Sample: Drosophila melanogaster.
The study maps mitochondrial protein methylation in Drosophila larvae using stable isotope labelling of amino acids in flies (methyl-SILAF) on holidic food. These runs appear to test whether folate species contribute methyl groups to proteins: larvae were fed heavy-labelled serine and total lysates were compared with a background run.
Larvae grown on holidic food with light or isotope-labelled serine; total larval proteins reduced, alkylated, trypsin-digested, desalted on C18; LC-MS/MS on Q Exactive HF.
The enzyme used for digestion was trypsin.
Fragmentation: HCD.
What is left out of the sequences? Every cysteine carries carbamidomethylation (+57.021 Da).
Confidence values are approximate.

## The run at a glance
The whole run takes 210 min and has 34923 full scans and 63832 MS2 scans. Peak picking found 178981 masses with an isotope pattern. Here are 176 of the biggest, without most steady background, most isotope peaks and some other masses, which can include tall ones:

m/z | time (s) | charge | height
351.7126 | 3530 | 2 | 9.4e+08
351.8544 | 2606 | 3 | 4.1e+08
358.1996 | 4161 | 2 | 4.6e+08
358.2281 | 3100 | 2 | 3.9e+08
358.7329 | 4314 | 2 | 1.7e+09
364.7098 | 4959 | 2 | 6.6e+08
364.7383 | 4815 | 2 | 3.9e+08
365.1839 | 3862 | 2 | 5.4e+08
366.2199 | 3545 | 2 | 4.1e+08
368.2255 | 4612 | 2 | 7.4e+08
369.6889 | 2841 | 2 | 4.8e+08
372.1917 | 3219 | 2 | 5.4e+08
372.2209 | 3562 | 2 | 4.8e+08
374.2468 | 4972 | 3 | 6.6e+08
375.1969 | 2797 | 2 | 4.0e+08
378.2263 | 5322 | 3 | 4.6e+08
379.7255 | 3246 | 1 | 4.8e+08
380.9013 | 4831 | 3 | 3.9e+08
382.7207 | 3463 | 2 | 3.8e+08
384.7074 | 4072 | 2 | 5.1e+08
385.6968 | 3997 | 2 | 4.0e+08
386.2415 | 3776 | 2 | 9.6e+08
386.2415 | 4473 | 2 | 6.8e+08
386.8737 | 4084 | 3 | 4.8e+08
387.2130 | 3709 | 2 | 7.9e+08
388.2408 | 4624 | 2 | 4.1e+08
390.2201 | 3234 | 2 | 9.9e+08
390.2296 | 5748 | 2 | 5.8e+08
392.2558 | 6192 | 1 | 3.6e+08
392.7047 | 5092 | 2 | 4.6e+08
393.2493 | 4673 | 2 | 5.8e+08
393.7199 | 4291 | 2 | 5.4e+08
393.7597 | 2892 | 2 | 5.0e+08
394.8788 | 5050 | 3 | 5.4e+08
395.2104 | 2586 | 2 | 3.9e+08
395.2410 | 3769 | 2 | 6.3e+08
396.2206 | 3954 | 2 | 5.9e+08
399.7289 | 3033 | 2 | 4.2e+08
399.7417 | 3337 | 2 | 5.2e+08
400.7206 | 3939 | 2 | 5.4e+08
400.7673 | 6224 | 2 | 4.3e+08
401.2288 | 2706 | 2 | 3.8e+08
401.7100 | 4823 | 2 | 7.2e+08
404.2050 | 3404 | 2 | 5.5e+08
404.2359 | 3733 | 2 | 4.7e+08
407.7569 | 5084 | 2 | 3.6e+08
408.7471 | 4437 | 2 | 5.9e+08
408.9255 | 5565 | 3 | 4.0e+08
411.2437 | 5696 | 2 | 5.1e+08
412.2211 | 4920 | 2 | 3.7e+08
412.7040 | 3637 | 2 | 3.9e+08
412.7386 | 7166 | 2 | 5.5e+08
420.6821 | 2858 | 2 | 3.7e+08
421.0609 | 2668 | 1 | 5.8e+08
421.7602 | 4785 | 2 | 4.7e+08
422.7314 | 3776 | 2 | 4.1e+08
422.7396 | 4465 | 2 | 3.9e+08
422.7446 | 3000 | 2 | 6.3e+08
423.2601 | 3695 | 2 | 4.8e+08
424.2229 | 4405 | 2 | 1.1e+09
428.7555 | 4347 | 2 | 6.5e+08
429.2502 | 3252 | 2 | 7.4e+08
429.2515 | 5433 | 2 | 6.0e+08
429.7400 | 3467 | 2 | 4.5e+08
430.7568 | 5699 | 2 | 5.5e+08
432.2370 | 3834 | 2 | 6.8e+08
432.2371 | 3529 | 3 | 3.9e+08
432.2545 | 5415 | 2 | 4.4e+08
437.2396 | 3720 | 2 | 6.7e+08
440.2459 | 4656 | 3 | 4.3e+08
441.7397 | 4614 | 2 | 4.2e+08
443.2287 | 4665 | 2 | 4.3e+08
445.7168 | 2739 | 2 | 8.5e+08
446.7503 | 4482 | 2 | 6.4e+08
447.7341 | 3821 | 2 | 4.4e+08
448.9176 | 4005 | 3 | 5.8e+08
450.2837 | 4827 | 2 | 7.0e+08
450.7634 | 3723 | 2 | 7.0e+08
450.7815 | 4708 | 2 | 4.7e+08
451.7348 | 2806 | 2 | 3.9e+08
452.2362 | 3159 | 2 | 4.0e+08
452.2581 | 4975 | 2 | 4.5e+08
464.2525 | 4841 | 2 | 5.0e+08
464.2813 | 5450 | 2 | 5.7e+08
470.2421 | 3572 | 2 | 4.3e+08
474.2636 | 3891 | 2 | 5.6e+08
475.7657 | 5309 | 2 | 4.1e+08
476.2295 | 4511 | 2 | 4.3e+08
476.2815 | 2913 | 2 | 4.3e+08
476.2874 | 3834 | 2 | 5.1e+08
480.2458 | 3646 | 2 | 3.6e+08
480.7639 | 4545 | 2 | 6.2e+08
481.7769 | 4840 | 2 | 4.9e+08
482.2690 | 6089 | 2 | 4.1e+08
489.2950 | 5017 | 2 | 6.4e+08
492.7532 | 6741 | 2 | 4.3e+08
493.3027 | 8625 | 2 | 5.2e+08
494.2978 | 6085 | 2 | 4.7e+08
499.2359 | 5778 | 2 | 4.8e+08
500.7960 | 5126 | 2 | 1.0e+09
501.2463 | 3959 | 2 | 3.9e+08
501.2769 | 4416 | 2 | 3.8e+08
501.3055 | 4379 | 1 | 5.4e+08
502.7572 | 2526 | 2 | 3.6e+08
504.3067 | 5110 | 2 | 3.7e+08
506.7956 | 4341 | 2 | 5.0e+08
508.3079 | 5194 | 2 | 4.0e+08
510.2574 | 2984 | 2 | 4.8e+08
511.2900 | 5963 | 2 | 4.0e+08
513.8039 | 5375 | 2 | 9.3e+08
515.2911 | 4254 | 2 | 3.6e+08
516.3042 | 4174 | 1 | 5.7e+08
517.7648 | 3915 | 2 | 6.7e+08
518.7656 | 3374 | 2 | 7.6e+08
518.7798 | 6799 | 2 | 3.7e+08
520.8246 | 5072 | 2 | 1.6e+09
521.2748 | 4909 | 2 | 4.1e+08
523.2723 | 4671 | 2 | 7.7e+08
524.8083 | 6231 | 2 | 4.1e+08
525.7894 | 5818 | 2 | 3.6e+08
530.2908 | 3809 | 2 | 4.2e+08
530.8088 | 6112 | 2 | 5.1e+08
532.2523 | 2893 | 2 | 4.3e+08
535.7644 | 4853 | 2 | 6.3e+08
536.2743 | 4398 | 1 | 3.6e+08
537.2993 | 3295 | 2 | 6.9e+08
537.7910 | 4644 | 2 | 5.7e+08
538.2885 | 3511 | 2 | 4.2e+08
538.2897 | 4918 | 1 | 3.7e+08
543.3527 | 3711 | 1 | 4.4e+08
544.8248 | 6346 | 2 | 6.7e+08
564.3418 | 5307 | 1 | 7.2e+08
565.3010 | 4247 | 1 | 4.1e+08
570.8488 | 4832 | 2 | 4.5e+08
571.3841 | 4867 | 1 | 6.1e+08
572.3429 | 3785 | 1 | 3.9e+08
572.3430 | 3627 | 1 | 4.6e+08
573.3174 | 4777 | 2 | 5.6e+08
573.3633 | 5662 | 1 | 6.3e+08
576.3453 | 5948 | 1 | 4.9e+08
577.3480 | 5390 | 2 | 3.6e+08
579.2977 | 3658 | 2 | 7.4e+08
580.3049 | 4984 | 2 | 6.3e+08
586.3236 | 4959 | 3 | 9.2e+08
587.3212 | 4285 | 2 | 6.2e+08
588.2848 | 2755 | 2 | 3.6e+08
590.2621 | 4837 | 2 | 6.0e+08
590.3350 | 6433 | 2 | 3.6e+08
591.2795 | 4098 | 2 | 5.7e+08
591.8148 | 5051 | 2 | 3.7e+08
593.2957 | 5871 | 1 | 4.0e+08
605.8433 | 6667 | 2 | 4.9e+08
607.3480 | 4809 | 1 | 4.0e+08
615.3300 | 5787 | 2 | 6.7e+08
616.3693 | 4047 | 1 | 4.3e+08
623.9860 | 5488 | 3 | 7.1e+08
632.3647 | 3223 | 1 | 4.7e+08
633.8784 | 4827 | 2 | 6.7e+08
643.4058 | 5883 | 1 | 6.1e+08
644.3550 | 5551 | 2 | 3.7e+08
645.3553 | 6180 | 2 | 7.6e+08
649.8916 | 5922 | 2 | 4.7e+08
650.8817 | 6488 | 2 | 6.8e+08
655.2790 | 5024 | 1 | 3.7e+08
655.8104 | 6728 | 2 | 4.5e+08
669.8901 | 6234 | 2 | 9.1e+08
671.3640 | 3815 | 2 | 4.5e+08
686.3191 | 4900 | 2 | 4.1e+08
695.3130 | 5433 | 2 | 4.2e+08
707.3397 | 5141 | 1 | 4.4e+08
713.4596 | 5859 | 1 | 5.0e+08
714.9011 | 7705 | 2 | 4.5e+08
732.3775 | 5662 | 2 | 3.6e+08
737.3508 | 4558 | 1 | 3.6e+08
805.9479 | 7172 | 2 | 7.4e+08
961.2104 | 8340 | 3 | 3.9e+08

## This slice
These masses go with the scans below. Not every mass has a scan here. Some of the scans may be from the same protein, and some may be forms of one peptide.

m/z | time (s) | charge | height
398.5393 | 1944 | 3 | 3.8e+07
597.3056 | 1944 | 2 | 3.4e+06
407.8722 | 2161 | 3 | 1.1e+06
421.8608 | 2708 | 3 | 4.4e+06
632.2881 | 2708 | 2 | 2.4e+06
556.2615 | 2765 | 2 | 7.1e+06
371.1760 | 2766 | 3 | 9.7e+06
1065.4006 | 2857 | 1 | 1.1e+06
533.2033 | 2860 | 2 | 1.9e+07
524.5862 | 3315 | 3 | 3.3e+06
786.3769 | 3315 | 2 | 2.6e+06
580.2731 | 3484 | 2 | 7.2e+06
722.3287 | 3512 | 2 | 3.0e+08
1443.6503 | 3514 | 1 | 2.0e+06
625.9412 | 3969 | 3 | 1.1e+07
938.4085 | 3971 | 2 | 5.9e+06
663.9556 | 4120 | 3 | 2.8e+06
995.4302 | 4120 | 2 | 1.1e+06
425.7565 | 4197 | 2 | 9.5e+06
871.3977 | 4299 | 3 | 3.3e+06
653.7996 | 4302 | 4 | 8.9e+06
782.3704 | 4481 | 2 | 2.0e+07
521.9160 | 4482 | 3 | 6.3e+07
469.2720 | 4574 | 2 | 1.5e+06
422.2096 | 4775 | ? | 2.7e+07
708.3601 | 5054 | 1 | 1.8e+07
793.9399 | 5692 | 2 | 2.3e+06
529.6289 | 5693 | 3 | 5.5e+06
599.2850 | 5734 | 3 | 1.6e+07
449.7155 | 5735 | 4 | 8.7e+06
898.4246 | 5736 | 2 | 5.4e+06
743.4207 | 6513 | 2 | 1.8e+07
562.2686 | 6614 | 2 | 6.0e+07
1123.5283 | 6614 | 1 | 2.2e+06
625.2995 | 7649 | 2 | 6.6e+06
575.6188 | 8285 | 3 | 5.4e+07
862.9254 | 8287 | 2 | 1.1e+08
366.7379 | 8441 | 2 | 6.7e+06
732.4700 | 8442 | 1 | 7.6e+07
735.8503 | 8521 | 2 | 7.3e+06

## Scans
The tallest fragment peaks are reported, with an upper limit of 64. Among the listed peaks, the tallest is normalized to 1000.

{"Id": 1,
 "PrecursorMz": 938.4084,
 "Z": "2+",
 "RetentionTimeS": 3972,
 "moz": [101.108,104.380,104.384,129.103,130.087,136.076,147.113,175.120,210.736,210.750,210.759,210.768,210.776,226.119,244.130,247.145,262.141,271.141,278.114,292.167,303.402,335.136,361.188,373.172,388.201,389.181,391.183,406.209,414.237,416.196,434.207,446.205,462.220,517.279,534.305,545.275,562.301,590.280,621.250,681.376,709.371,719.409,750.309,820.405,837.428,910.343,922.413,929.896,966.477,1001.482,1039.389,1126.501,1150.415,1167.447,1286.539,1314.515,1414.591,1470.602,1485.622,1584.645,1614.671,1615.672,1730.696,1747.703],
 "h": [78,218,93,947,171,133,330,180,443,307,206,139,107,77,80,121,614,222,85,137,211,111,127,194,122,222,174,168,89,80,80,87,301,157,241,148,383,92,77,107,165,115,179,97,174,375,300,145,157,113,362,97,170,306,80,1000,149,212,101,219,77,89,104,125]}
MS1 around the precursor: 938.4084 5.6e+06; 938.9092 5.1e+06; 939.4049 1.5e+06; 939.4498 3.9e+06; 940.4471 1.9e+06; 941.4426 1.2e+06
Candidate: KYNGVFQECCQAEDK 99%
Labelled peaks: a1+ at 101.11, y1-H2O+ at 129.10, y1-NH3+ at 130.09, Imm-Y at 136.08, y1+ at 147.11, y2-H2O+ at 244.13, internal VF at 247.15, y2+ at 262.14, internal NGV at 271.14, internal YN at 278.11, b2+ at 292.17, internal YNG at 335.14, y3-H2O+ at 373.17, b3-H2O+ at 388.20, b3-NH3+ at 389.18, y3+ at 391.18, b3+ at 406.21, internal YNGV at 434.21, b4-NH3+ at 446.21, y4+ at 462.22, a5+ at 534.31, b5-NH3+ at 545.28, b5+ at 562.30, y5+ at 590.28, a6+ at 681.38, b6+ at 709.37, y6+ at 750.31, b7-NH3+ at 820.41, b7+ at 837.43, y7+ at 910.34, prec-NH3++ at 929.90, b8+ at 966.48, y8+ at 1039.39, b9+ at 1126.50, y9-NH3+ at 1150.42, y9+ at 1167.45, b10+ at 1286.54, y10+ at 1314.52, b11+ at 1414.59, y12+ at 1470.60, b12+ at 1485.62, y13+ at 1584.65, b13+ at 1614.67, b13+ isotope at 1615.67, y14-NH3+ at 1730.70, y14+ at 1747.70

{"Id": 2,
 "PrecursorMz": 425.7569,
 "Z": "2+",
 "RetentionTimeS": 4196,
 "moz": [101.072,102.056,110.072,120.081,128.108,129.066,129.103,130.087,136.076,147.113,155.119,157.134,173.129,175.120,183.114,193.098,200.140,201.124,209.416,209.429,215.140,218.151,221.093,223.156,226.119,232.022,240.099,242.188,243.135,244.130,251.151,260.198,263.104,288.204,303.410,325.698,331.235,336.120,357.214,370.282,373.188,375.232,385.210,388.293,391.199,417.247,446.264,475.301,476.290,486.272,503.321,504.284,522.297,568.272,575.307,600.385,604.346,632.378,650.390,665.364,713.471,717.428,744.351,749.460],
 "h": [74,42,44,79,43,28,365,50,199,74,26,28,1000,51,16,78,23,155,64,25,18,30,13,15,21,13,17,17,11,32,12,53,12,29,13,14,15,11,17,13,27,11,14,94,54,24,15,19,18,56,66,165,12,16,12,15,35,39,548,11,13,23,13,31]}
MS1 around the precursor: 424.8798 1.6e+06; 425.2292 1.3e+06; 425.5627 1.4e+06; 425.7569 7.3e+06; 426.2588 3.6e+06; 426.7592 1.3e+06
Candidate: TVFDKLK 99%
Labelled peaks: Imm-F at 120.08, y1-H2O+ at 129.10, y1-NH3+ at 130.09, y1+ at 147.11, a2+ at 173.13, b2-H2O+ at 183.11, b2+ at 201.12, y2-H2O+ at 242.19, internal DK at 244.13, y2+ at 260.20, internal FD at 263.10, y5++ at 325.70, internal DKL at 357.21, y3-H2O+ at 370.28, y6++ at 375.23, y3+ at 388.29, internal FDK at 391.20, prec-NH3++ at 417.25, y4+ at 503.32, internal FDKL at 504.28, y5-H2O+ at 632.38, y5+ at 650.39, y6+ at 749.46

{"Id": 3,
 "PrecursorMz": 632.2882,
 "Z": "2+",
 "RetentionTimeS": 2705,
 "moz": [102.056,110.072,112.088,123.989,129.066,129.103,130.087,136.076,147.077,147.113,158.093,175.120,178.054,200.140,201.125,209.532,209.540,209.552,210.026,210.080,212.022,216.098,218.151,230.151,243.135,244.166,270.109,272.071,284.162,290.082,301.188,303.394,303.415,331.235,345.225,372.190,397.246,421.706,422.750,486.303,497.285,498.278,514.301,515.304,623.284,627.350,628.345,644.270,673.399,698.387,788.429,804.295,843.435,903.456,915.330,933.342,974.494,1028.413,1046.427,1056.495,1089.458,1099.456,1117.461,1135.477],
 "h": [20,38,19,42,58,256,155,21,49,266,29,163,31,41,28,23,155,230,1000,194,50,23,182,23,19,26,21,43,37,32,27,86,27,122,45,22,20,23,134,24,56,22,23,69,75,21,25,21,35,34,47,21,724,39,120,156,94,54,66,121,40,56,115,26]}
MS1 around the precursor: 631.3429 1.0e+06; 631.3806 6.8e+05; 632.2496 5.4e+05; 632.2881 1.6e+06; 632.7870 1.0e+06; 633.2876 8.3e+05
Candidate: ECADDRADLAK 99%
Labelled peaks: a1+ at 102.06, Imm-R-NH3 at 112.09, y1-H2O+ at 129.10, y1-NH3+ at 130.09, y1+ at 147.11, y2-H2O+ at 200.14, y2-NH3+ at 201.13, y2+ at 218.15, b2-H2O+ at 272.07, b2+ at 290.08, y3+ at 331.24, prec-H2O++ at 623.28, y6+ at 673.40, y7+ at 788.43, y8+ at 903.46, b8-H2O+ at 915.33, b8+ at 933.34, y9+ at 974.49, b9-H2O+ at 1028.41, b9+ at 1046.43, b10-H2O+ at 1099.46, b10+ at 1117.46

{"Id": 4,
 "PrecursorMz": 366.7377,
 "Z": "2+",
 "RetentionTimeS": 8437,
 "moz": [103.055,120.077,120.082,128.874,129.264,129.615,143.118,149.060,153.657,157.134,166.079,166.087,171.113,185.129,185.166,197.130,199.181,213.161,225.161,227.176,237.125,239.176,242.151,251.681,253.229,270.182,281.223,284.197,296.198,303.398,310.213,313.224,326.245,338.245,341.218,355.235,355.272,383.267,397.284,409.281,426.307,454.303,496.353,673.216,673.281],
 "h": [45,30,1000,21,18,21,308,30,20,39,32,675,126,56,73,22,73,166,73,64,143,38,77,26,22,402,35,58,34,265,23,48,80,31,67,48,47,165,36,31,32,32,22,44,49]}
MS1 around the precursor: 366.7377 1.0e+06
Candidate: GLVLIAF 95%
Labelled peaks: Imm-F at 120.08, a2+ at 143.12, internal IA-CO at 157.13, y1+ at 166.09, b2+ at 171.11, internal IA at 185.13, internal LV-CO at 185.17, internal LI-CO at 199.18, internal LV at 213.16, internal LI at 227.18, y2+ at 237.13, b3+ at 270.18, internal LVL at 326.25, a4+ at 355.27, b4+ at 383.27, internal VLIA at 397.28, b5+ at 496.35

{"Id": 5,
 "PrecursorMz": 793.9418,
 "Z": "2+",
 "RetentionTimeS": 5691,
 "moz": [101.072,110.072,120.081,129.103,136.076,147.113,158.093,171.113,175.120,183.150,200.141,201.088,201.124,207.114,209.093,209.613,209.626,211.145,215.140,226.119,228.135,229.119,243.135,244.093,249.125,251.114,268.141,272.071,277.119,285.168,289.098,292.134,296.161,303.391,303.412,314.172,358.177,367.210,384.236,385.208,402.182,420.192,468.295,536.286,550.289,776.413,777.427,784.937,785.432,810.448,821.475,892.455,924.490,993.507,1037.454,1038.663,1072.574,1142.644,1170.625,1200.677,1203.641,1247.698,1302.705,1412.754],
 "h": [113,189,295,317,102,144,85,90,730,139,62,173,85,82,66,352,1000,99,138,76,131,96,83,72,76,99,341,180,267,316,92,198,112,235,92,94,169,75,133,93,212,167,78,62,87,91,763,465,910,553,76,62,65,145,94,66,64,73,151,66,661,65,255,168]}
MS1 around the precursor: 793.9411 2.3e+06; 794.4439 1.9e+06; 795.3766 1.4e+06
Candidate: QRVPITDNFVIER 99%
Labelled peaks: a1+ at 101.07, Imm-F at 120.08, y1-NH3+ at 158.09, y1+ at 175.12, internal PI-CO at 183.15, internal PI at 211.15, internal IT at 215.14, internal IE at 243.14, b2-NH3+ at 268.14, b2+ at 285.17, b3-NH3+ at 367.21, b3+ at 384.24, b9++ at 536.29, y6+ at 777.43, prec-H2O++ at 784.94, prec-NH3++ at 785.43, b7+ at 810.45, y7+ at 892.46, b8+ at 924.49, y8+ at 993.51, b10+ at 1170.63, y10+ at 1203.64, y11+ at 1302.71, b12+ at 1412.75

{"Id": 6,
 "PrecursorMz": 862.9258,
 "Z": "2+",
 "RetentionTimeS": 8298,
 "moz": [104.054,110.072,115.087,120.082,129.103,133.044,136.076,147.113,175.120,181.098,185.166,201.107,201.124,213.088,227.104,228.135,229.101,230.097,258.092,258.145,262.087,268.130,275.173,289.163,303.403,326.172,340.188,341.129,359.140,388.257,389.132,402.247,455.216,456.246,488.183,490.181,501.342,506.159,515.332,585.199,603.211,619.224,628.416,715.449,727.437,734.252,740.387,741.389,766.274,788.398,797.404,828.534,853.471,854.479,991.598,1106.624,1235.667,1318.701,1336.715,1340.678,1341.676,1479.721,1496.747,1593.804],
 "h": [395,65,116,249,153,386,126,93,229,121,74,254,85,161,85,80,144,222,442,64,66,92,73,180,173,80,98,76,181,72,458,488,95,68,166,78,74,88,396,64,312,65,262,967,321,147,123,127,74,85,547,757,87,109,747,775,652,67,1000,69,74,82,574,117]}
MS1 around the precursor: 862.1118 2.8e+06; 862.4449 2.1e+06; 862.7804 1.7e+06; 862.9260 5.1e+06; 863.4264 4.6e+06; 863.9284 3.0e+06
Candidate: MPCTEDYLSLILNR 99%
Labelled peaks: Imm-M at 104.05, Imm-C(cam) at 133.04, Imm-Y at 136.08, y1+ at 175.12, a2+ at 201.11, internal LS at 201.12, internal LN at 228.14, b2+ at 229.10, internal PC-CO at 230.10, internal PC at 258.09, internal CT at 262.09, y2+ at 289.16, internal PCT-H2O at 341.13, internal PCT at 359.14, b3+ at 389.13, y3+ at 402.25, internal PCTE at 488.18, b4+ at 490.18, internal CTED at 506.16, y4+ at 515.33, internal PCTED at 603.21, b5+ at 619.22, y5+ at 628.42, y6+ at 715.45, b6+ at 734.25, internal PCTEDY at 766.27, y13-H2O++ at 788.40, y13++ at 797.40, y7+ at 828.53, y8+ at 991.60, y9+ at 1106.62, y10+ at 1235.67, y11-H2O+ at 1318.70, y11+ at 1336.72, y12-NH3+ at 1479.72, y12+ at 1496.75, y13+ at 1593.80

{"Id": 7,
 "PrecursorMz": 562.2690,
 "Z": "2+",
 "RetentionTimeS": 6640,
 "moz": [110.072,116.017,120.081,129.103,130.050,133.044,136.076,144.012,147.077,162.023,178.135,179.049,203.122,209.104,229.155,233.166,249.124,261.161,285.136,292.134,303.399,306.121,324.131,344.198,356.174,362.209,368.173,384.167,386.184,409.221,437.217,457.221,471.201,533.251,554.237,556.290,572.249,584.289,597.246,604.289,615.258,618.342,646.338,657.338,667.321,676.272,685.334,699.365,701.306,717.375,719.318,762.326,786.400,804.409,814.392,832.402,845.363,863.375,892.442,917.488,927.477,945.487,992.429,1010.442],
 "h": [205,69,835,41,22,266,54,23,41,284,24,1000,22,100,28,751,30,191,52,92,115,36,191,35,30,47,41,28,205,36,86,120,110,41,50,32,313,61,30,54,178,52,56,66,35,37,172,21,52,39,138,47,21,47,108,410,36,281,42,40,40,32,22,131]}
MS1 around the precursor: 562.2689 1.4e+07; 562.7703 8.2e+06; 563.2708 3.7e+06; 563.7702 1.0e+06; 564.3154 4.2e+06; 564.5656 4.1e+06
Candidate: LFTFHADIC 99%
Labelled peaks: Imm-H at 110.07, Imm-F at 120.08, Imm-C(cam) at 133.04, y1+ at 179.05, internal HA at 209.10, a2+ at 233.17, internal FT at 249.12, b2+ at 261.16, internal FH at 285.14, y2+ at 292.13, internal HAD at 324.13, b3-H2O+ at 344.20, internal FHA at 356.17, b3+ at 362.21, internal TFH-H2O at 368.17, internal TFH at 386.18, internal HADI at 437.22, internal TFHA at 457.22, internal FHAD at 471.20, internal FTFH at 533.25, y5-H2O+ at 597.25, y5+ at 615.26, a5+ at 618.34, b5+ at 646.34, b6-H2O+ at 699.37, b6+ at 717.38, y6+ at 762.33, a7+ at 804.41, b7-H2O+ at 814.39, b7+ at 832.40, y7-H2O+ at 845.36, y7+ at 863.38, a8+ at 917.49, b8-H2O+ at 927.48, b8+ at 945.49, y8-H2O+ at 992.43, y8+ at 1010.44

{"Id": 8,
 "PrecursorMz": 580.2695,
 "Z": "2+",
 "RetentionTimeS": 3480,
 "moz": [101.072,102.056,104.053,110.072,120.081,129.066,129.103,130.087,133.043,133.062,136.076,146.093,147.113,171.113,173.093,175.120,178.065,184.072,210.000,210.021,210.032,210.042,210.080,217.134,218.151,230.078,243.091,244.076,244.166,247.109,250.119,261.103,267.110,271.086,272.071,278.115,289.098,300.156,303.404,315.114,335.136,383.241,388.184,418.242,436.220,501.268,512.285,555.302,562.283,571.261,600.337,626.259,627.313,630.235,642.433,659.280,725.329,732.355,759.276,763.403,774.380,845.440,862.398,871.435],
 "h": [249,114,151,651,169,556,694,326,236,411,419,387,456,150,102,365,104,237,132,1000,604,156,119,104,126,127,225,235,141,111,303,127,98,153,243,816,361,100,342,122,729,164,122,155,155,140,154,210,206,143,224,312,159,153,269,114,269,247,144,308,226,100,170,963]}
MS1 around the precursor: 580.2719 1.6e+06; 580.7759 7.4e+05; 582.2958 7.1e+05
Candidate: QCPFDEHVK 90%
Labelled peaks: a1+ at 101.07, Imm-E at 102.06, Imm-H at 110.07, Imm-F at 120.08, y1-H2O+ at 129.10, y1-NH3+ at 130.09, Imm-C(cam) at 133.04, y1+ at 147.11, a2+ at 261.10, b2-H2O+ at 271.09, b2-NH3+ at 272.07, b2+ at 289.10, y3+ at 383.24, y7++ at 436.22, y4+ at 512.29, prec-H2O++ at 571.26, internal PFDEH at 626.26, y5+ at 627.31, b5-H2O+ at 630.24, internal PFDEHV at 725.33, b6-H2O+ at 759.28, y6+ at 774.38, y7+ at 871.44

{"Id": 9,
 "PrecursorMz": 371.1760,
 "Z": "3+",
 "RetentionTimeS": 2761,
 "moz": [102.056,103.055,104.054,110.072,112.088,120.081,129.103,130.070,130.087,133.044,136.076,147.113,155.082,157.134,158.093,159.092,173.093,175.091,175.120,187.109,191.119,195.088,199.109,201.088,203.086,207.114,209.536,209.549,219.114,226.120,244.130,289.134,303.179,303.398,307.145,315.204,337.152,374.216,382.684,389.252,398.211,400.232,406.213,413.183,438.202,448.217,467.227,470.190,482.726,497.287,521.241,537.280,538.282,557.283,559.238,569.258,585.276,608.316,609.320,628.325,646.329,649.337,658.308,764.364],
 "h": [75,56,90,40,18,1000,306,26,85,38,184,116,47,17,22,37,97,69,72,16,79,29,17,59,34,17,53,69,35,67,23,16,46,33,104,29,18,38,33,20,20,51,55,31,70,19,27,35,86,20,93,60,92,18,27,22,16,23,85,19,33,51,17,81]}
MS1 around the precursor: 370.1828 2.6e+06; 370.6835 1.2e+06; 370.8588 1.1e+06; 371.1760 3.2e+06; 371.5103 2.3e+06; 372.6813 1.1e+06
Candidate: FAEDKDVCK 99%
Labelled peaks: Imm-E at 102.06, Imm-F at 120.08, y1-H2O+ at 129.10, y1-NH3+ at 130.09, Imm-C(cam) at 133.04, y1+ at 147.11, internal AE-CO at 173.09, a2+ at 191.12, internal AE at 201.09, b2+ at 219.11, internal DK at 244.13, y2-H2O+ at 289.13, y2+ at 307.15, y6++ at 382.68, y3+ at 406.21, y7-H2O++ at 438.20, y8++ at 482.73, y4+ at 521.24, y5+ at 649.34, y6+ at 764.36

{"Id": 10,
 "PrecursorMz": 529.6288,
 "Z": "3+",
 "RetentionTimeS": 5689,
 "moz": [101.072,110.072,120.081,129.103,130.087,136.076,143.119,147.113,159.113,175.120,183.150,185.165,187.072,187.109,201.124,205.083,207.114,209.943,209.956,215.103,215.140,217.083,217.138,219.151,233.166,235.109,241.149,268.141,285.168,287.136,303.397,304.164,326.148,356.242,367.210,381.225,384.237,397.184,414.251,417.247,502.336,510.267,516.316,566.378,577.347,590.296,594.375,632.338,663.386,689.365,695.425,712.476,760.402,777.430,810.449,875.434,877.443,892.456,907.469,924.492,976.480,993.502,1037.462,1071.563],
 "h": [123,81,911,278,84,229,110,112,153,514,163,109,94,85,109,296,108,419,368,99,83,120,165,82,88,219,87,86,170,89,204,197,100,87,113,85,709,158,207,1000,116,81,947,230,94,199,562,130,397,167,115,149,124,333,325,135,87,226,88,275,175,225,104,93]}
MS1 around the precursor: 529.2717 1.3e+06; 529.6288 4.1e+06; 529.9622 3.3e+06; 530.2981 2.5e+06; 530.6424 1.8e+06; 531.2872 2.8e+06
The same neutral mass as scan 5, at another charge and at about the same time. Recurring here: that scan's b2+, b3+, b7+, b8+, y1+, y6+, y7+ and y8+.
Candidate: QRVPITDNFVIER 99%
Labelled peaks: a1+ at 101.07, Imm-F at 120.08, y1+ at 175.12, internal IT at 215.14, internal TD at 217.08, b4++ at 241.15, b2-NH3+ at 268.14, b2+ at 285.17, y2-NH3+ at 287.14, y2+ at 304.16, a3+ at 356.24, b3-NH3+ at 367.21, b3+ at 384.24, y3+ at 417.25, y4+ at 516.32, a5+ at 566.38, b5-NH3+ at 577.35, b5+ at 594.38, y5+ at 663.39, b6+ at 695.43, y6-NH3+ at 760.40, y6+ at 777.43, b7+ at 810.45, y7-NH3+ at 875.43, y7+ at 892.46, b8-NH3+ at 907.47, b8+ at 924.49, y8-NH3+ at 976.48, y8+ at 993.50, b9+ at 1071.56

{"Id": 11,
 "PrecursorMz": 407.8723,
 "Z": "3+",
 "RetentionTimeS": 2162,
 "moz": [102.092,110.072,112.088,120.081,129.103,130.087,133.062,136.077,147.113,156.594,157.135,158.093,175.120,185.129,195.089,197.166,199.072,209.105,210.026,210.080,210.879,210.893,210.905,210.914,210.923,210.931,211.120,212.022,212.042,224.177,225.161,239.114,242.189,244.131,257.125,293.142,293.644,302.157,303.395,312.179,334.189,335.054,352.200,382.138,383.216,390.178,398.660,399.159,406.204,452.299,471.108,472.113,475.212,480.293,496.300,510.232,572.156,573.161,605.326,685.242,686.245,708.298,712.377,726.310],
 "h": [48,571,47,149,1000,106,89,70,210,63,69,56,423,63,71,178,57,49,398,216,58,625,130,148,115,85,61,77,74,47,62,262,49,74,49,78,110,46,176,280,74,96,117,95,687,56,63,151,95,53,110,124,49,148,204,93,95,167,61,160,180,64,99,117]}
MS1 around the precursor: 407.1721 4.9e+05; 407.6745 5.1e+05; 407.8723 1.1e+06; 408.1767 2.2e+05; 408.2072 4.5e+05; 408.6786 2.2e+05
Candidate: [+27.9949]-DTHKSEIAHR 60%; else none of these 40%
Labelled peaks: Imm-H at 110.07, Imm-R-NH3 at 112.09, y2++ at 156.59, y1-NH3+ at 158.09, y1+ at 175.12, y2+ at 312.18, b3+ at 382.14, y3+ at 383.22, y4+ at 496.30, b4+ at 510.23, b6-H2O+ at 708.30, y6+ at 712.38, b6+ at 726.31

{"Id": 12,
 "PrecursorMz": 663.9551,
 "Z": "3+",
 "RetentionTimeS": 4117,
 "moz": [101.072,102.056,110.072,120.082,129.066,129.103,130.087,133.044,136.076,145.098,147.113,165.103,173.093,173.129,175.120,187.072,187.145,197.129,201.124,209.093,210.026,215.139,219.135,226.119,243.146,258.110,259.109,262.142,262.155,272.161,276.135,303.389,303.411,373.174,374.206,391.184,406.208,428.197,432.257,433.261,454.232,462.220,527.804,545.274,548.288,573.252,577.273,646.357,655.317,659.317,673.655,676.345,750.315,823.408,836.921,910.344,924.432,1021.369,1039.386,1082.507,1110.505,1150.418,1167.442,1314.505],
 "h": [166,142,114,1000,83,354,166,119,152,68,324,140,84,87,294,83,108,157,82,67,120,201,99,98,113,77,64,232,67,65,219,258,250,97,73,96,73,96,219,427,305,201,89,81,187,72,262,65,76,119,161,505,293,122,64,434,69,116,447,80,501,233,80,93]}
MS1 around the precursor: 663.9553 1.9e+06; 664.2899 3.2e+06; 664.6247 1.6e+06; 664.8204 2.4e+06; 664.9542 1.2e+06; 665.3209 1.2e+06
Compared with scan 1, this peptide measures about 114.04 Da heavier. The peaks in common include that scan's y2+, y3+, y4+, y6+, y7+, y8+, y9+ and y10+. Shifted by that mass: that scan's b2+ to 406.21 (b3+ here), b5+ to 676.35 (b6+ here), b6+ to 823.41 (b7+ here).
Candidate: NKYNGVFQECCQAEDK 99%
Labelled peaks: Imm-Q at 101.07, Imm-E at 102.06, Imm-F at 120.08, y1-H2O+ at 129.10, y1-NH3+ at 130.09, Imm-C(cam) at 133.04, Imm-Y at 136.08, y1+ at 147.11, b2-NH3+ at 226.12, b2+ at 243.15, internal QE at 258.11, y2+ at 262.14, internal FQ at 276.14, y3-H2O+ at 373.17, y3+ at 391.18, b3+ at 406.21, y4+ at 462.22, y5-NH3+ at 573.25, b5+ at 577.27, b6-NH3+ at 659.32, b6+ at 676.35, y6+ at 750.32, b7+ at 823.41, y7+ at 910.34, y8-H2O+ at 1021.37, y8+ at 1039.39, y9-NH3+ at 1150.42, y9+ at 1167.44, y10+ at 1314.51

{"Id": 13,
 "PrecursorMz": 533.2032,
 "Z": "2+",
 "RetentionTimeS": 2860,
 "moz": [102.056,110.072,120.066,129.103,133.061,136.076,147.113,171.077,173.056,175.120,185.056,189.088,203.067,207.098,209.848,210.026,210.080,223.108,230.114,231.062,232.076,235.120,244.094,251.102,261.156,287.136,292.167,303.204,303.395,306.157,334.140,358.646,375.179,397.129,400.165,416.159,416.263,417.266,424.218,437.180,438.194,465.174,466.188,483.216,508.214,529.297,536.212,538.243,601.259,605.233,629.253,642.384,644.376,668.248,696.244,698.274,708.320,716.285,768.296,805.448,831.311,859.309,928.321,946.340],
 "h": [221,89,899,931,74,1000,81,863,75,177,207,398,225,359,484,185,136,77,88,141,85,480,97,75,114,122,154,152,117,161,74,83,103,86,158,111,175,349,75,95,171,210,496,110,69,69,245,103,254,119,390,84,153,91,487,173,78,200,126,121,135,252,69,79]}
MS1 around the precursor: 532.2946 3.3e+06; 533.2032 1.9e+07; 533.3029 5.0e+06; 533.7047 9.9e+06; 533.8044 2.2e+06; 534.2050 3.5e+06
Candidate: DDPHACYST 99%
Labelled peaks: y1-H2O+ at 102.06, Imm-H at 110.07, y1+ at 120.07, Imm-Y at 136.08, y2-H2O+ at 189.09, a2+ at 203.07, y2+ at 207.10, b2+ at 231.06, internal PHA at 306.16, a4+ at 437.18, b4+ at 465.17, internal PHAC at 466.19, a5+ at 508.21, b5+ at 536.21, internal PHACY at 629.25, a6+ at 668.25, b6+ at 696.24, internal PHACYS at 716.29, a7+ at 831.31, b7+ at 859.31, b8-H2O+ at 928.32, b8+ at 946.34

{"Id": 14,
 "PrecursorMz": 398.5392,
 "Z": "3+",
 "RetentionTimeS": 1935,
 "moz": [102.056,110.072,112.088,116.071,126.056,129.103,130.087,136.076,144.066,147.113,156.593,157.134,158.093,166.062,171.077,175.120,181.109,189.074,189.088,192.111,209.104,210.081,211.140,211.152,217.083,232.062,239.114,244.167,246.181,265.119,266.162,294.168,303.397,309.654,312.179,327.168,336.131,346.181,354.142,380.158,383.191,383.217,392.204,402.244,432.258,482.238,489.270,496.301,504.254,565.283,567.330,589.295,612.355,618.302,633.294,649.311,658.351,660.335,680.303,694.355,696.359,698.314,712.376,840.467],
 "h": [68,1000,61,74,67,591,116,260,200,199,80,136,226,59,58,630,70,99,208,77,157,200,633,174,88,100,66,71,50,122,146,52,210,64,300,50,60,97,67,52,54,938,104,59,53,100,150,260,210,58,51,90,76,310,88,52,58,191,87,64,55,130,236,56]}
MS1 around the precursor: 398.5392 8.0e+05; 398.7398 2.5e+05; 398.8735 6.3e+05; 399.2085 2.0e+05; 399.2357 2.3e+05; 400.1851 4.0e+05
Candidate: DTHKSEIAHR 99%
Labelled peaks: Imm-E at 102.06, Imm-H at 110.07, Imm-R-NH3 at 112.09, y2++ at 156.59, y1-NH3+ at 158.09, y1+ at 175.12, internal AH-CO at 181.11, a2+ at 189.09, y3++ at 192.11, internal AH at 209.10, b2+ at 217.08, internal TH at 239.11, internal HK at 266.16, y2-H2O+ at 294.17, y2+ at 312.18, b3-H2O+ at 336.13, b3+ at 354.14, y3+ at 383.22, b4+ at 482.24, y8++ at 489.27, y4+ at 496.30, b6-H2O+ at 680.30, b6+ at 698.31, y6+ at 712.38, y7+ at 840.47

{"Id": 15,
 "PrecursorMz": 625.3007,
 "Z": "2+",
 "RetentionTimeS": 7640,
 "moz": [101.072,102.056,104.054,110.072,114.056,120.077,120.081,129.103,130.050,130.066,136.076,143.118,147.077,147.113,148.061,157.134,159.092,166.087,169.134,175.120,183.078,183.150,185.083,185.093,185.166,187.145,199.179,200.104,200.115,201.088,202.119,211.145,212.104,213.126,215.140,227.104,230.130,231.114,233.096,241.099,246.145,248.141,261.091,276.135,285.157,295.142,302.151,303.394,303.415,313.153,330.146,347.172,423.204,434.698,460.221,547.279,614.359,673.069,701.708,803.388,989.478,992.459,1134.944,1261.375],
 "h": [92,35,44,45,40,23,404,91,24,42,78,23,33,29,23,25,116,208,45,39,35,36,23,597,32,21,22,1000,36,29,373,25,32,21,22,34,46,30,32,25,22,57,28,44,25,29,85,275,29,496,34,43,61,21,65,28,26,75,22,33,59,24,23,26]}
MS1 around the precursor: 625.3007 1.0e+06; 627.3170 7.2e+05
Candidate: unidentified

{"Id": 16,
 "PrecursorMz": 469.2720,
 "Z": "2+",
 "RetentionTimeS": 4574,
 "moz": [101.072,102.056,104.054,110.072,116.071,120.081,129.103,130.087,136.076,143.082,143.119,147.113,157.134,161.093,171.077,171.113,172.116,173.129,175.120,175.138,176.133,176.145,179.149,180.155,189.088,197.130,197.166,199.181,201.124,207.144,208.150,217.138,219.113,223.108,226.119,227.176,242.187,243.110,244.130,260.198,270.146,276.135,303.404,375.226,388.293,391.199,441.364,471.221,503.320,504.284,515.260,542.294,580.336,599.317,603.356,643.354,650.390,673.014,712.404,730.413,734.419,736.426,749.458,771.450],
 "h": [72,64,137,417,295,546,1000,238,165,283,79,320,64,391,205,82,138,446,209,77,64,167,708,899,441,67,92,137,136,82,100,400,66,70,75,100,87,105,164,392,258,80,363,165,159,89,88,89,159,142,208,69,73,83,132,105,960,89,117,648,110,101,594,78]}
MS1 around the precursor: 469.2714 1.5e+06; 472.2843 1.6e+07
Compared with scan 2, the neutral mass is about 87.03 Da heavier. Shared peaks include scan 2's y1+, y2+, y3+, y4+, y5+ and y6+.
Candidate: STVFDKLK 99%
Labelled peaks: Imm-F at 120.08, y1-H2O+ at 129.10, y1-NH3+ at 130.09, y1+ at 147.11, a2+ at 161.09, b2-H2O+ at 171.08, b2+ at 189.09, y2-H2O+ at 242.19, y2+ at 260.20, b3-H2O+ at 270.15, y3+ at 388.29, internal FDK at 391.20, y4+ at 503.32, internal FDKL at 504.28, y5+ at 650.39, y6+ at 749.46

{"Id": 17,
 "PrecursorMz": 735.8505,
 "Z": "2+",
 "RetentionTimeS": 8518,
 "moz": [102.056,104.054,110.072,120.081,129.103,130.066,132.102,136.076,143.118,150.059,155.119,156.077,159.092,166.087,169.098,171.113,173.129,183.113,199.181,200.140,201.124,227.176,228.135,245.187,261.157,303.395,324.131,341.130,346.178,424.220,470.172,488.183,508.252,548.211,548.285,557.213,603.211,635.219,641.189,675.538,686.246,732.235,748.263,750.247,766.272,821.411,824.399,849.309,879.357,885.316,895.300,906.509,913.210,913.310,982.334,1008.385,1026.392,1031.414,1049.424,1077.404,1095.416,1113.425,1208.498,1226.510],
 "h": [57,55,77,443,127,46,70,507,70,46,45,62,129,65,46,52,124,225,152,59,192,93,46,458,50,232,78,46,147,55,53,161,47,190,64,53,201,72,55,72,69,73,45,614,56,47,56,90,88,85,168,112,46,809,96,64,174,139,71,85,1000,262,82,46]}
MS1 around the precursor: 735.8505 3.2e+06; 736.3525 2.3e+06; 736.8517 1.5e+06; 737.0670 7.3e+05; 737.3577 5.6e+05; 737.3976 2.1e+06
Candidate: M[+15.9949]PCTEDYLSLIL 99%
Labelled peaks: Imm-E at 102.06, Imm-M at 104.05, y1+ at 132.10, Imm-Y at 136.08, internal LS-CO at 173.13, internal LS-H2O at 183.11, internal LS at 201.12, y2-H2O+ at 227.18, y2+ at 245.19, b3-CH4SO+ at 341.13, internal PCTE at 488.18, internal PCTED at 603.21, b5+ at 635.22, b6-CH4SO+ at 686.25, b6-H2O+ at 732.24, b6+ at 750.25, internal PCTEDY at 766.27, b7-CH4SO+ at 849.31, a7+ at 885.32, b7-H2O+ at 895.30, b7+ at 913.31, b8-H2O+ at 1008.39, b8+ at 1026.39, b9-CH4SO+ at 1049.42, b9-H2O+ at 1095.42, b9+ at 1113.43, b10-H2O+ at 1208.50, b10+ at 1226.51

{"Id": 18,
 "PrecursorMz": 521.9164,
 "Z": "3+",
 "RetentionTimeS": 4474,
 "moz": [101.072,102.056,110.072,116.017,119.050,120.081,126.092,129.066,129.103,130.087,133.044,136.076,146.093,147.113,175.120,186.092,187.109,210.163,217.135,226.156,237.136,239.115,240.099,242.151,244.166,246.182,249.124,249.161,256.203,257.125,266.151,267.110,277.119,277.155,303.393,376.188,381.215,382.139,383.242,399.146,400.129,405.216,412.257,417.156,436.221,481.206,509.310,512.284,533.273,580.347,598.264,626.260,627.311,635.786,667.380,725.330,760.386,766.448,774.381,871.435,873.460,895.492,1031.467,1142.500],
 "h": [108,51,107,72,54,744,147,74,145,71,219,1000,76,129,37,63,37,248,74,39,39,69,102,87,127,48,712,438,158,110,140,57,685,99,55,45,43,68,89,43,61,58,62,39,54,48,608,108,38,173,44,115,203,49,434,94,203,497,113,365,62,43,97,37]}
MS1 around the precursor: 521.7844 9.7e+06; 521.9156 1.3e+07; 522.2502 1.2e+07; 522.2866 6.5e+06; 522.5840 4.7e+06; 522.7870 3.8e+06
Compared with scan 8, the neutral mass is about 404.20 Da heavier. Recurring here: that scan's y1+, y3+, y4+, y5+, y6+, y7+ and y7++.
Candidate: YLQQCPFDEHVK 99%
Labelled peaks: Imm-Q at 101.07, Imm-E at 102.06, Imm-H at 110.07, Imm-F at 120.08, y1-H2O+ at 129.10, y1-NH3+ at 130.09, Imm-C(cam) at 133.04, Imm-Y at 136.08, y1+ at 147.11, y2+ at 246.18, a2+ at 249.16, b2+ at 277.16, internal DEH at 382.14, y3+ at 383.24, b3+ at 405.22, internal QQC at 417.16, y7++ at 436.22, internal DEHV at 481.21, y4+ at 512.28, b4+ at 533.27, internal PFDEH at 626.26, y5+ at 627.31, y10-NH3++ at 635.79, internal PFDEHV at 725.33, y6+ at 774.38, y7+ at 871.44, y8+ at 1031.47, y9-NH3+ at 1142.50

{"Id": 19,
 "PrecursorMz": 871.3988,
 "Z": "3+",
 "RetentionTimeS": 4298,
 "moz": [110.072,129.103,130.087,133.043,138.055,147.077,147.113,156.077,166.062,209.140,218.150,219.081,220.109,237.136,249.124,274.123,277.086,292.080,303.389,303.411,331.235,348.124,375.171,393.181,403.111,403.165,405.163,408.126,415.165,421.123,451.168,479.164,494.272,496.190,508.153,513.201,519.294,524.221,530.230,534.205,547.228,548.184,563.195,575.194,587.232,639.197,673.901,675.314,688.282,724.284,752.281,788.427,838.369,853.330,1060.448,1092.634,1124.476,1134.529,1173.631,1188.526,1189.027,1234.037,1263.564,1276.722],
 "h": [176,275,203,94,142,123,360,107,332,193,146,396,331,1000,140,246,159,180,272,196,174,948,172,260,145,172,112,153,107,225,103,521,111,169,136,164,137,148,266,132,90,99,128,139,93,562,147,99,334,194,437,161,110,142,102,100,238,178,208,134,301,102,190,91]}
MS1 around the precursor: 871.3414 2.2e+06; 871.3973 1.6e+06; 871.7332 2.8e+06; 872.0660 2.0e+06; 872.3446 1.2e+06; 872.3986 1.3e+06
Relative to scan 3, this peptide measures about 1348.61 Da heavier. Shared peaks include scan 3's y1+, y2+, y3+ and y7+.
Candidate: VHKECCHGDLLECADDRADLAK 90%
Labelled peaks: Imm-H at 110.07, y1-H2O+ at 129.10, y1-NH3+ at 130.09, Imm-C(cam) at 133.04, y1+ at 147.11, a2+ at 209.14, y2+ at 218.15, b2+ at 237.14, y3+ at 331.24, internal LEC at 403.17, b4+ at 494.27, b11++ at 675.31, y7+ at 788.43, y21+++ at 838.37, y19++ at 1124.48, y10+ at 1134.53, y20++ at 1188.53, y20++ isotope at 1189.03, y11+ at 1263.56

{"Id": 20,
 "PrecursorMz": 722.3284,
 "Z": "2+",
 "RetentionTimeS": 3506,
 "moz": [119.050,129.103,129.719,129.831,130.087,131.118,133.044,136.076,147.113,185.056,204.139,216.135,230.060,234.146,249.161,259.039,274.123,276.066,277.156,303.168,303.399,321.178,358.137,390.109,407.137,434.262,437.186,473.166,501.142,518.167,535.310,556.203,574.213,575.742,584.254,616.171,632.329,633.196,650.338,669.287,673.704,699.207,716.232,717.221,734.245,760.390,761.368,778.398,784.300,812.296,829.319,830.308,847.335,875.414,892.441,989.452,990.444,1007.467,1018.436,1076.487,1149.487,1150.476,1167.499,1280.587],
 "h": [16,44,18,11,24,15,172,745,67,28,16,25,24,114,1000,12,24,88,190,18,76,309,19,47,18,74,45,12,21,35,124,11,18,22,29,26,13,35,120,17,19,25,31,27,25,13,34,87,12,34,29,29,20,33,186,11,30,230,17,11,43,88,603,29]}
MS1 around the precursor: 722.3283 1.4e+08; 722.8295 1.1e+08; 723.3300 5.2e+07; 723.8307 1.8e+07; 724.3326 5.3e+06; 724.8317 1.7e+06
Candidate: YICDNQDTISSK 99%
Labelled peaks: y1-H2O+ at 129.10, y1-NH3+ at 130.09, Imm-C(cam) at 133.04, Imm-Y at 136.08, y1+ at 147.11, y2-H2O+ at 216.14, y2+ at 234.15, a2+ at 249.16, internal IC at 274.12, internal CD at 276.07, b2+ at 277.16, y3-H2O+ at 303.17, y3+ at 321.18, internal DNQ at 358.14, internal CDN at 390.11, y4+ at 434.26, b3+ at 437.19, internal DNQD at 473.17, internal CDNQ at 518.17, y5+ at 535.31, y10-NH3++ at 575.74, y10++ at 584.25, y6-H2O+ at 632.33, y6+ at 650.34, y7-H2O+ at 760.39, y7-NH3+ at 761.37, y7+ at 778.40, y8-NH3+ at 875.41, y8+ at 892.44, y9-H2O+ at 989.45, y9-NH3+ at 990.44, y9+ at 1007.47, y10-H2O+ at 1149.49, y10-NH3+ at 1150.48, y10+ at 1167.50, y11+ at 1280.59

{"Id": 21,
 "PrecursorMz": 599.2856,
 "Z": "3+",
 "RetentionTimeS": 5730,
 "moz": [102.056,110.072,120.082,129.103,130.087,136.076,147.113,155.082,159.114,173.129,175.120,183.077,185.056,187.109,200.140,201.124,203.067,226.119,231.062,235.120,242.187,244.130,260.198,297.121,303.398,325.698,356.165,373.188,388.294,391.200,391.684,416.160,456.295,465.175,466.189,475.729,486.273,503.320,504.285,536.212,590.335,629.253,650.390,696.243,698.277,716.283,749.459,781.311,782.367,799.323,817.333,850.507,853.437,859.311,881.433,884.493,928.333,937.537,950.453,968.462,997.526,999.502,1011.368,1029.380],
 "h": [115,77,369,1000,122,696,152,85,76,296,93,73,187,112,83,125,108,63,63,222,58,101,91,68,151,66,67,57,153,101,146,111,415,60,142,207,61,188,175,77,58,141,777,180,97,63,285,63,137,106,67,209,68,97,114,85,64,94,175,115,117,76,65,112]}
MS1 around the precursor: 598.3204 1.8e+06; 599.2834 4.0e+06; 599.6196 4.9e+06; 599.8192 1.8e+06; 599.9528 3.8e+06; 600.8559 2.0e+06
Relative to scan 13, this peptide measures about 730.44 Da heavier. The peaks in common include scan 13's b2+, b4+, b5+, b6+ and b7+. Moved by the same mass: that scan's y1+ to 850.51 (y7+ here), y2+ to 937.54 (y8+ here).
Candidate: DDPHACYSTVFDKLK 99%
Labelled peaks: Imm-H at 110.07, Imm-F at 120.08, y1-H2O+ at 129.10, y1-NH3+ at 130.09, Imm-Y at 136.08, y1+ at 147.11, internal TV-CO at 173.13, internal TV at 201.12, a2+ at 203.07, b2+ at 231.06, internal PH at 235.12, y2-H2O+ at 242.19, internal DK at 244.13, y2+ at 260.20, y5++ at 325.70, y3+ at 388.29, internal FDK at 391.20, b4+ at 465.18, internal PHAC at 466.19, y4+ at 503.32, internal FDKL at 504.29, b5+ at 536.21, internal PHACY at 629.25, y5+ at 650.39, b6+ at 696.24, internal PHACYS at 716.28, y6+ at 749.46, y7+ at 850.51, b7+ at 859.31, b8-H2O+ at 928.33, y8+ at 937.54, b9-H2O+ at 1029.38

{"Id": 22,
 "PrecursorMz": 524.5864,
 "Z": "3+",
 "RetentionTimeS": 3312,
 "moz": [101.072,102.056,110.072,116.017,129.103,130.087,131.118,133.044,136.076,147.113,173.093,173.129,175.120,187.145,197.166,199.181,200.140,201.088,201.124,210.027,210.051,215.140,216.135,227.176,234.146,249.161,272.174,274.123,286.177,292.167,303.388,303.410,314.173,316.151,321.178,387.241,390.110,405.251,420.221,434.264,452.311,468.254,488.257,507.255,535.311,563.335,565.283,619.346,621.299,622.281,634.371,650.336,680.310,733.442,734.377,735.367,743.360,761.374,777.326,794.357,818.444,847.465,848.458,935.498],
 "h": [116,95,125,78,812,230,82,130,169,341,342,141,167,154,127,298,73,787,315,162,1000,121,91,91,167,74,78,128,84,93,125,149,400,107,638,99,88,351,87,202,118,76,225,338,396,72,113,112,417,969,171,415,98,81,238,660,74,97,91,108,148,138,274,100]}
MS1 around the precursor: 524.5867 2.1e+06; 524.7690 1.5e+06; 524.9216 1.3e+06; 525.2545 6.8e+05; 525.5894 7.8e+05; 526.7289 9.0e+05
Relative to scan 20, this peptide measures about 128.10 Da heavier. Shared peaks include scan 20's y1+, y2+, y3+, y4+, y5+ and y6+. Shifted by that mass: scan 20's b2+ to 405.25 (b3+ here), b3+ to 565.28 (b4+ here).
Candidate: KYICDNQDTISSK 99%
Labelled peaks: Imm-Q at 101.07, y1-H2O+ at 129.10, y1-NH3+ at 130.09, Imm-C(cam) at 133.04, Imm-Y at 136.08, y1+ at 147.11, y2-H2O+ at 216.14, y2+ at 234.15, b2+ at 292.17, y3+ at 321.18, b3-H2O+ at 387.24, internal CDN at 390.11, b3+ at 405.25, y4+ at 434.26, y5+ at 535.31, b4+ at 565.28, y6+ at 650.34, b5+ at 680.31, y7-NH3+ at 761.37, b6-NH3+ at 777.33, b6+ at 794.36

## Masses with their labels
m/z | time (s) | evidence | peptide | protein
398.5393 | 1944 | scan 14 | DTHKSEIAHR | ALB of Bos taurus, a contaminant
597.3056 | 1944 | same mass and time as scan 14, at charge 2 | DTHKSEIAHR | ALB of Bos taurus, a contaminant
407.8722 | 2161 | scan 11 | [+27.9949]-DTHKSEIAHR (uncertain) | ALB of Bos taurus, a contaminant, if the peptide is right
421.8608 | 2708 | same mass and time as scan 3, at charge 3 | ECADDRADLAK | ALB of Bos taurus, a contaminant
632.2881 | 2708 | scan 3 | ECADDRADLAK | ALB of Bos taurus, a contaminant
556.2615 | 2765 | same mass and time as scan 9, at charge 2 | FAEDKDVCK | ALB of Bos taurus, a contaminant
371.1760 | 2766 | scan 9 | FAEDKDVCK | ALB of Bos taurus, a contaminant
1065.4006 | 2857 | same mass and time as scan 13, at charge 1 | DDPHACYST | ALB of Bos taurus, a contaminant
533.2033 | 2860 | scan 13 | DDPHACYST | ALB of Bos taurus, a contaminant
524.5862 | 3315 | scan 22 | KYICDNQDTISSK | ALB of Bos taurus, a contaminant
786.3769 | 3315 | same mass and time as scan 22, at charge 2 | KYICDNQDTISSK | ALB of Bos taurus, a contaminant
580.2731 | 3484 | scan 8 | QCPFDEHVK | ALB of Bos taurus, a contaminant
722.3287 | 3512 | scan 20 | YICDNQDTISSK | ALB of Bos taurus, a contaminant
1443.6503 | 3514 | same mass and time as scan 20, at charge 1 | YICDNQDTISSK | ALB of Bos taurus, a contaminant
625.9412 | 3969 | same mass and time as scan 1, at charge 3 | KYNGVFQECCQAEDK | ALB of Bos taurus, a contaminant
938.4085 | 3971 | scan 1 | KYNGVFQECCQAEDK | ALB of Bos taurus, a contaminant
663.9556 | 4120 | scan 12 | NKYNGVFQECCQAEDK | ALB of Bos taurus, a contaminant
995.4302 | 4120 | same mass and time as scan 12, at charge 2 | NKYNGVFQECCQAEDK | ALB of Bos taurus, a contaminant
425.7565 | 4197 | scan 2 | TVFDKLK | ALB of Bos taurus, a contaminant
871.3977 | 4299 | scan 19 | VHKECCHGDLLECADDRADLAK | ALB of Bos taurus, a contaminant
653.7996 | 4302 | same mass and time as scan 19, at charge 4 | VHKECCHGDLLECADDRADLAK | ALB of Bos taurus, a contaminant
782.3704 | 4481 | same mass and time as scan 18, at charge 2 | YLQQCPFDEHVK | ALB of Bos taurus, a contaminant
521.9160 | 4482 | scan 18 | YLQQCPFDEHVK | ALB of Bos taurus, a contaminant
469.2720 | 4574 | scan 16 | STVFDKLK | ALB of Bos taurus, a contaminant
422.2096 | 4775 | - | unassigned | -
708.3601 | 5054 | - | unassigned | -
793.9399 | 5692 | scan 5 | QRVPITDNFVIER | RpL7
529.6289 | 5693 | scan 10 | QRVPITDNFVIER | RpL7
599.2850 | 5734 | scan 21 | DDPHACYSTVFDKLK | ALB of Bos taurus, a contaminant
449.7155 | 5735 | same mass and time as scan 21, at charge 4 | DDPHACYSTVFDKLK | ALB of Bos taurus, a contaminant
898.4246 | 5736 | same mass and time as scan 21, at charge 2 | DDPHACYSTVFDKLK | ALB of Bos taurus, a contaminant
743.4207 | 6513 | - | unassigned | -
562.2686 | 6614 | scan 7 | LFTFHADIC | ALB of Bos taurus, a contaminant
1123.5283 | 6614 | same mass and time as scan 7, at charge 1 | LFTFHADIC | ALB of Bos taurus, a contaminant
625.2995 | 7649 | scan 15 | unassigned | -
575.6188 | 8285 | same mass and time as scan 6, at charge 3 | MPCTEDYLSLILNR | ALB of Bos taurus, a contaminant
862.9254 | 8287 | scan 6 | MPCTEDYLSLILNR | ALB of Bos taurus, a contaminant
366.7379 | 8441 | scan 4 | GLVLIAF | ALB of Bos taurus, a contaminant
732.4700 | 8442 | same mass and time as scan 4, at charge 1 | GLVLIAF | ALB of Bos taurus, a contaminant
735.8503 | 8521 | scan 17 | M[+15.9949]PCTEDYLSLIL | ALB of Bos taurus, a contaminant

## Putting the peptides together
- Scans 1, 2, 3, 4, 6, 7, 8, 9, 12, 13, 14, 16, 17, 18, 19, 20, 21 and 22: 18 peptides of Albumin (ALB, P02769, Bos taurus), a common contaminant. These scans cover residues 25-34, 45-51, 54-65, 182-197, 264-297, 332-340, 387-401, 469-482 and 529-537 of its 607 residues. Scan 11 may belong here too.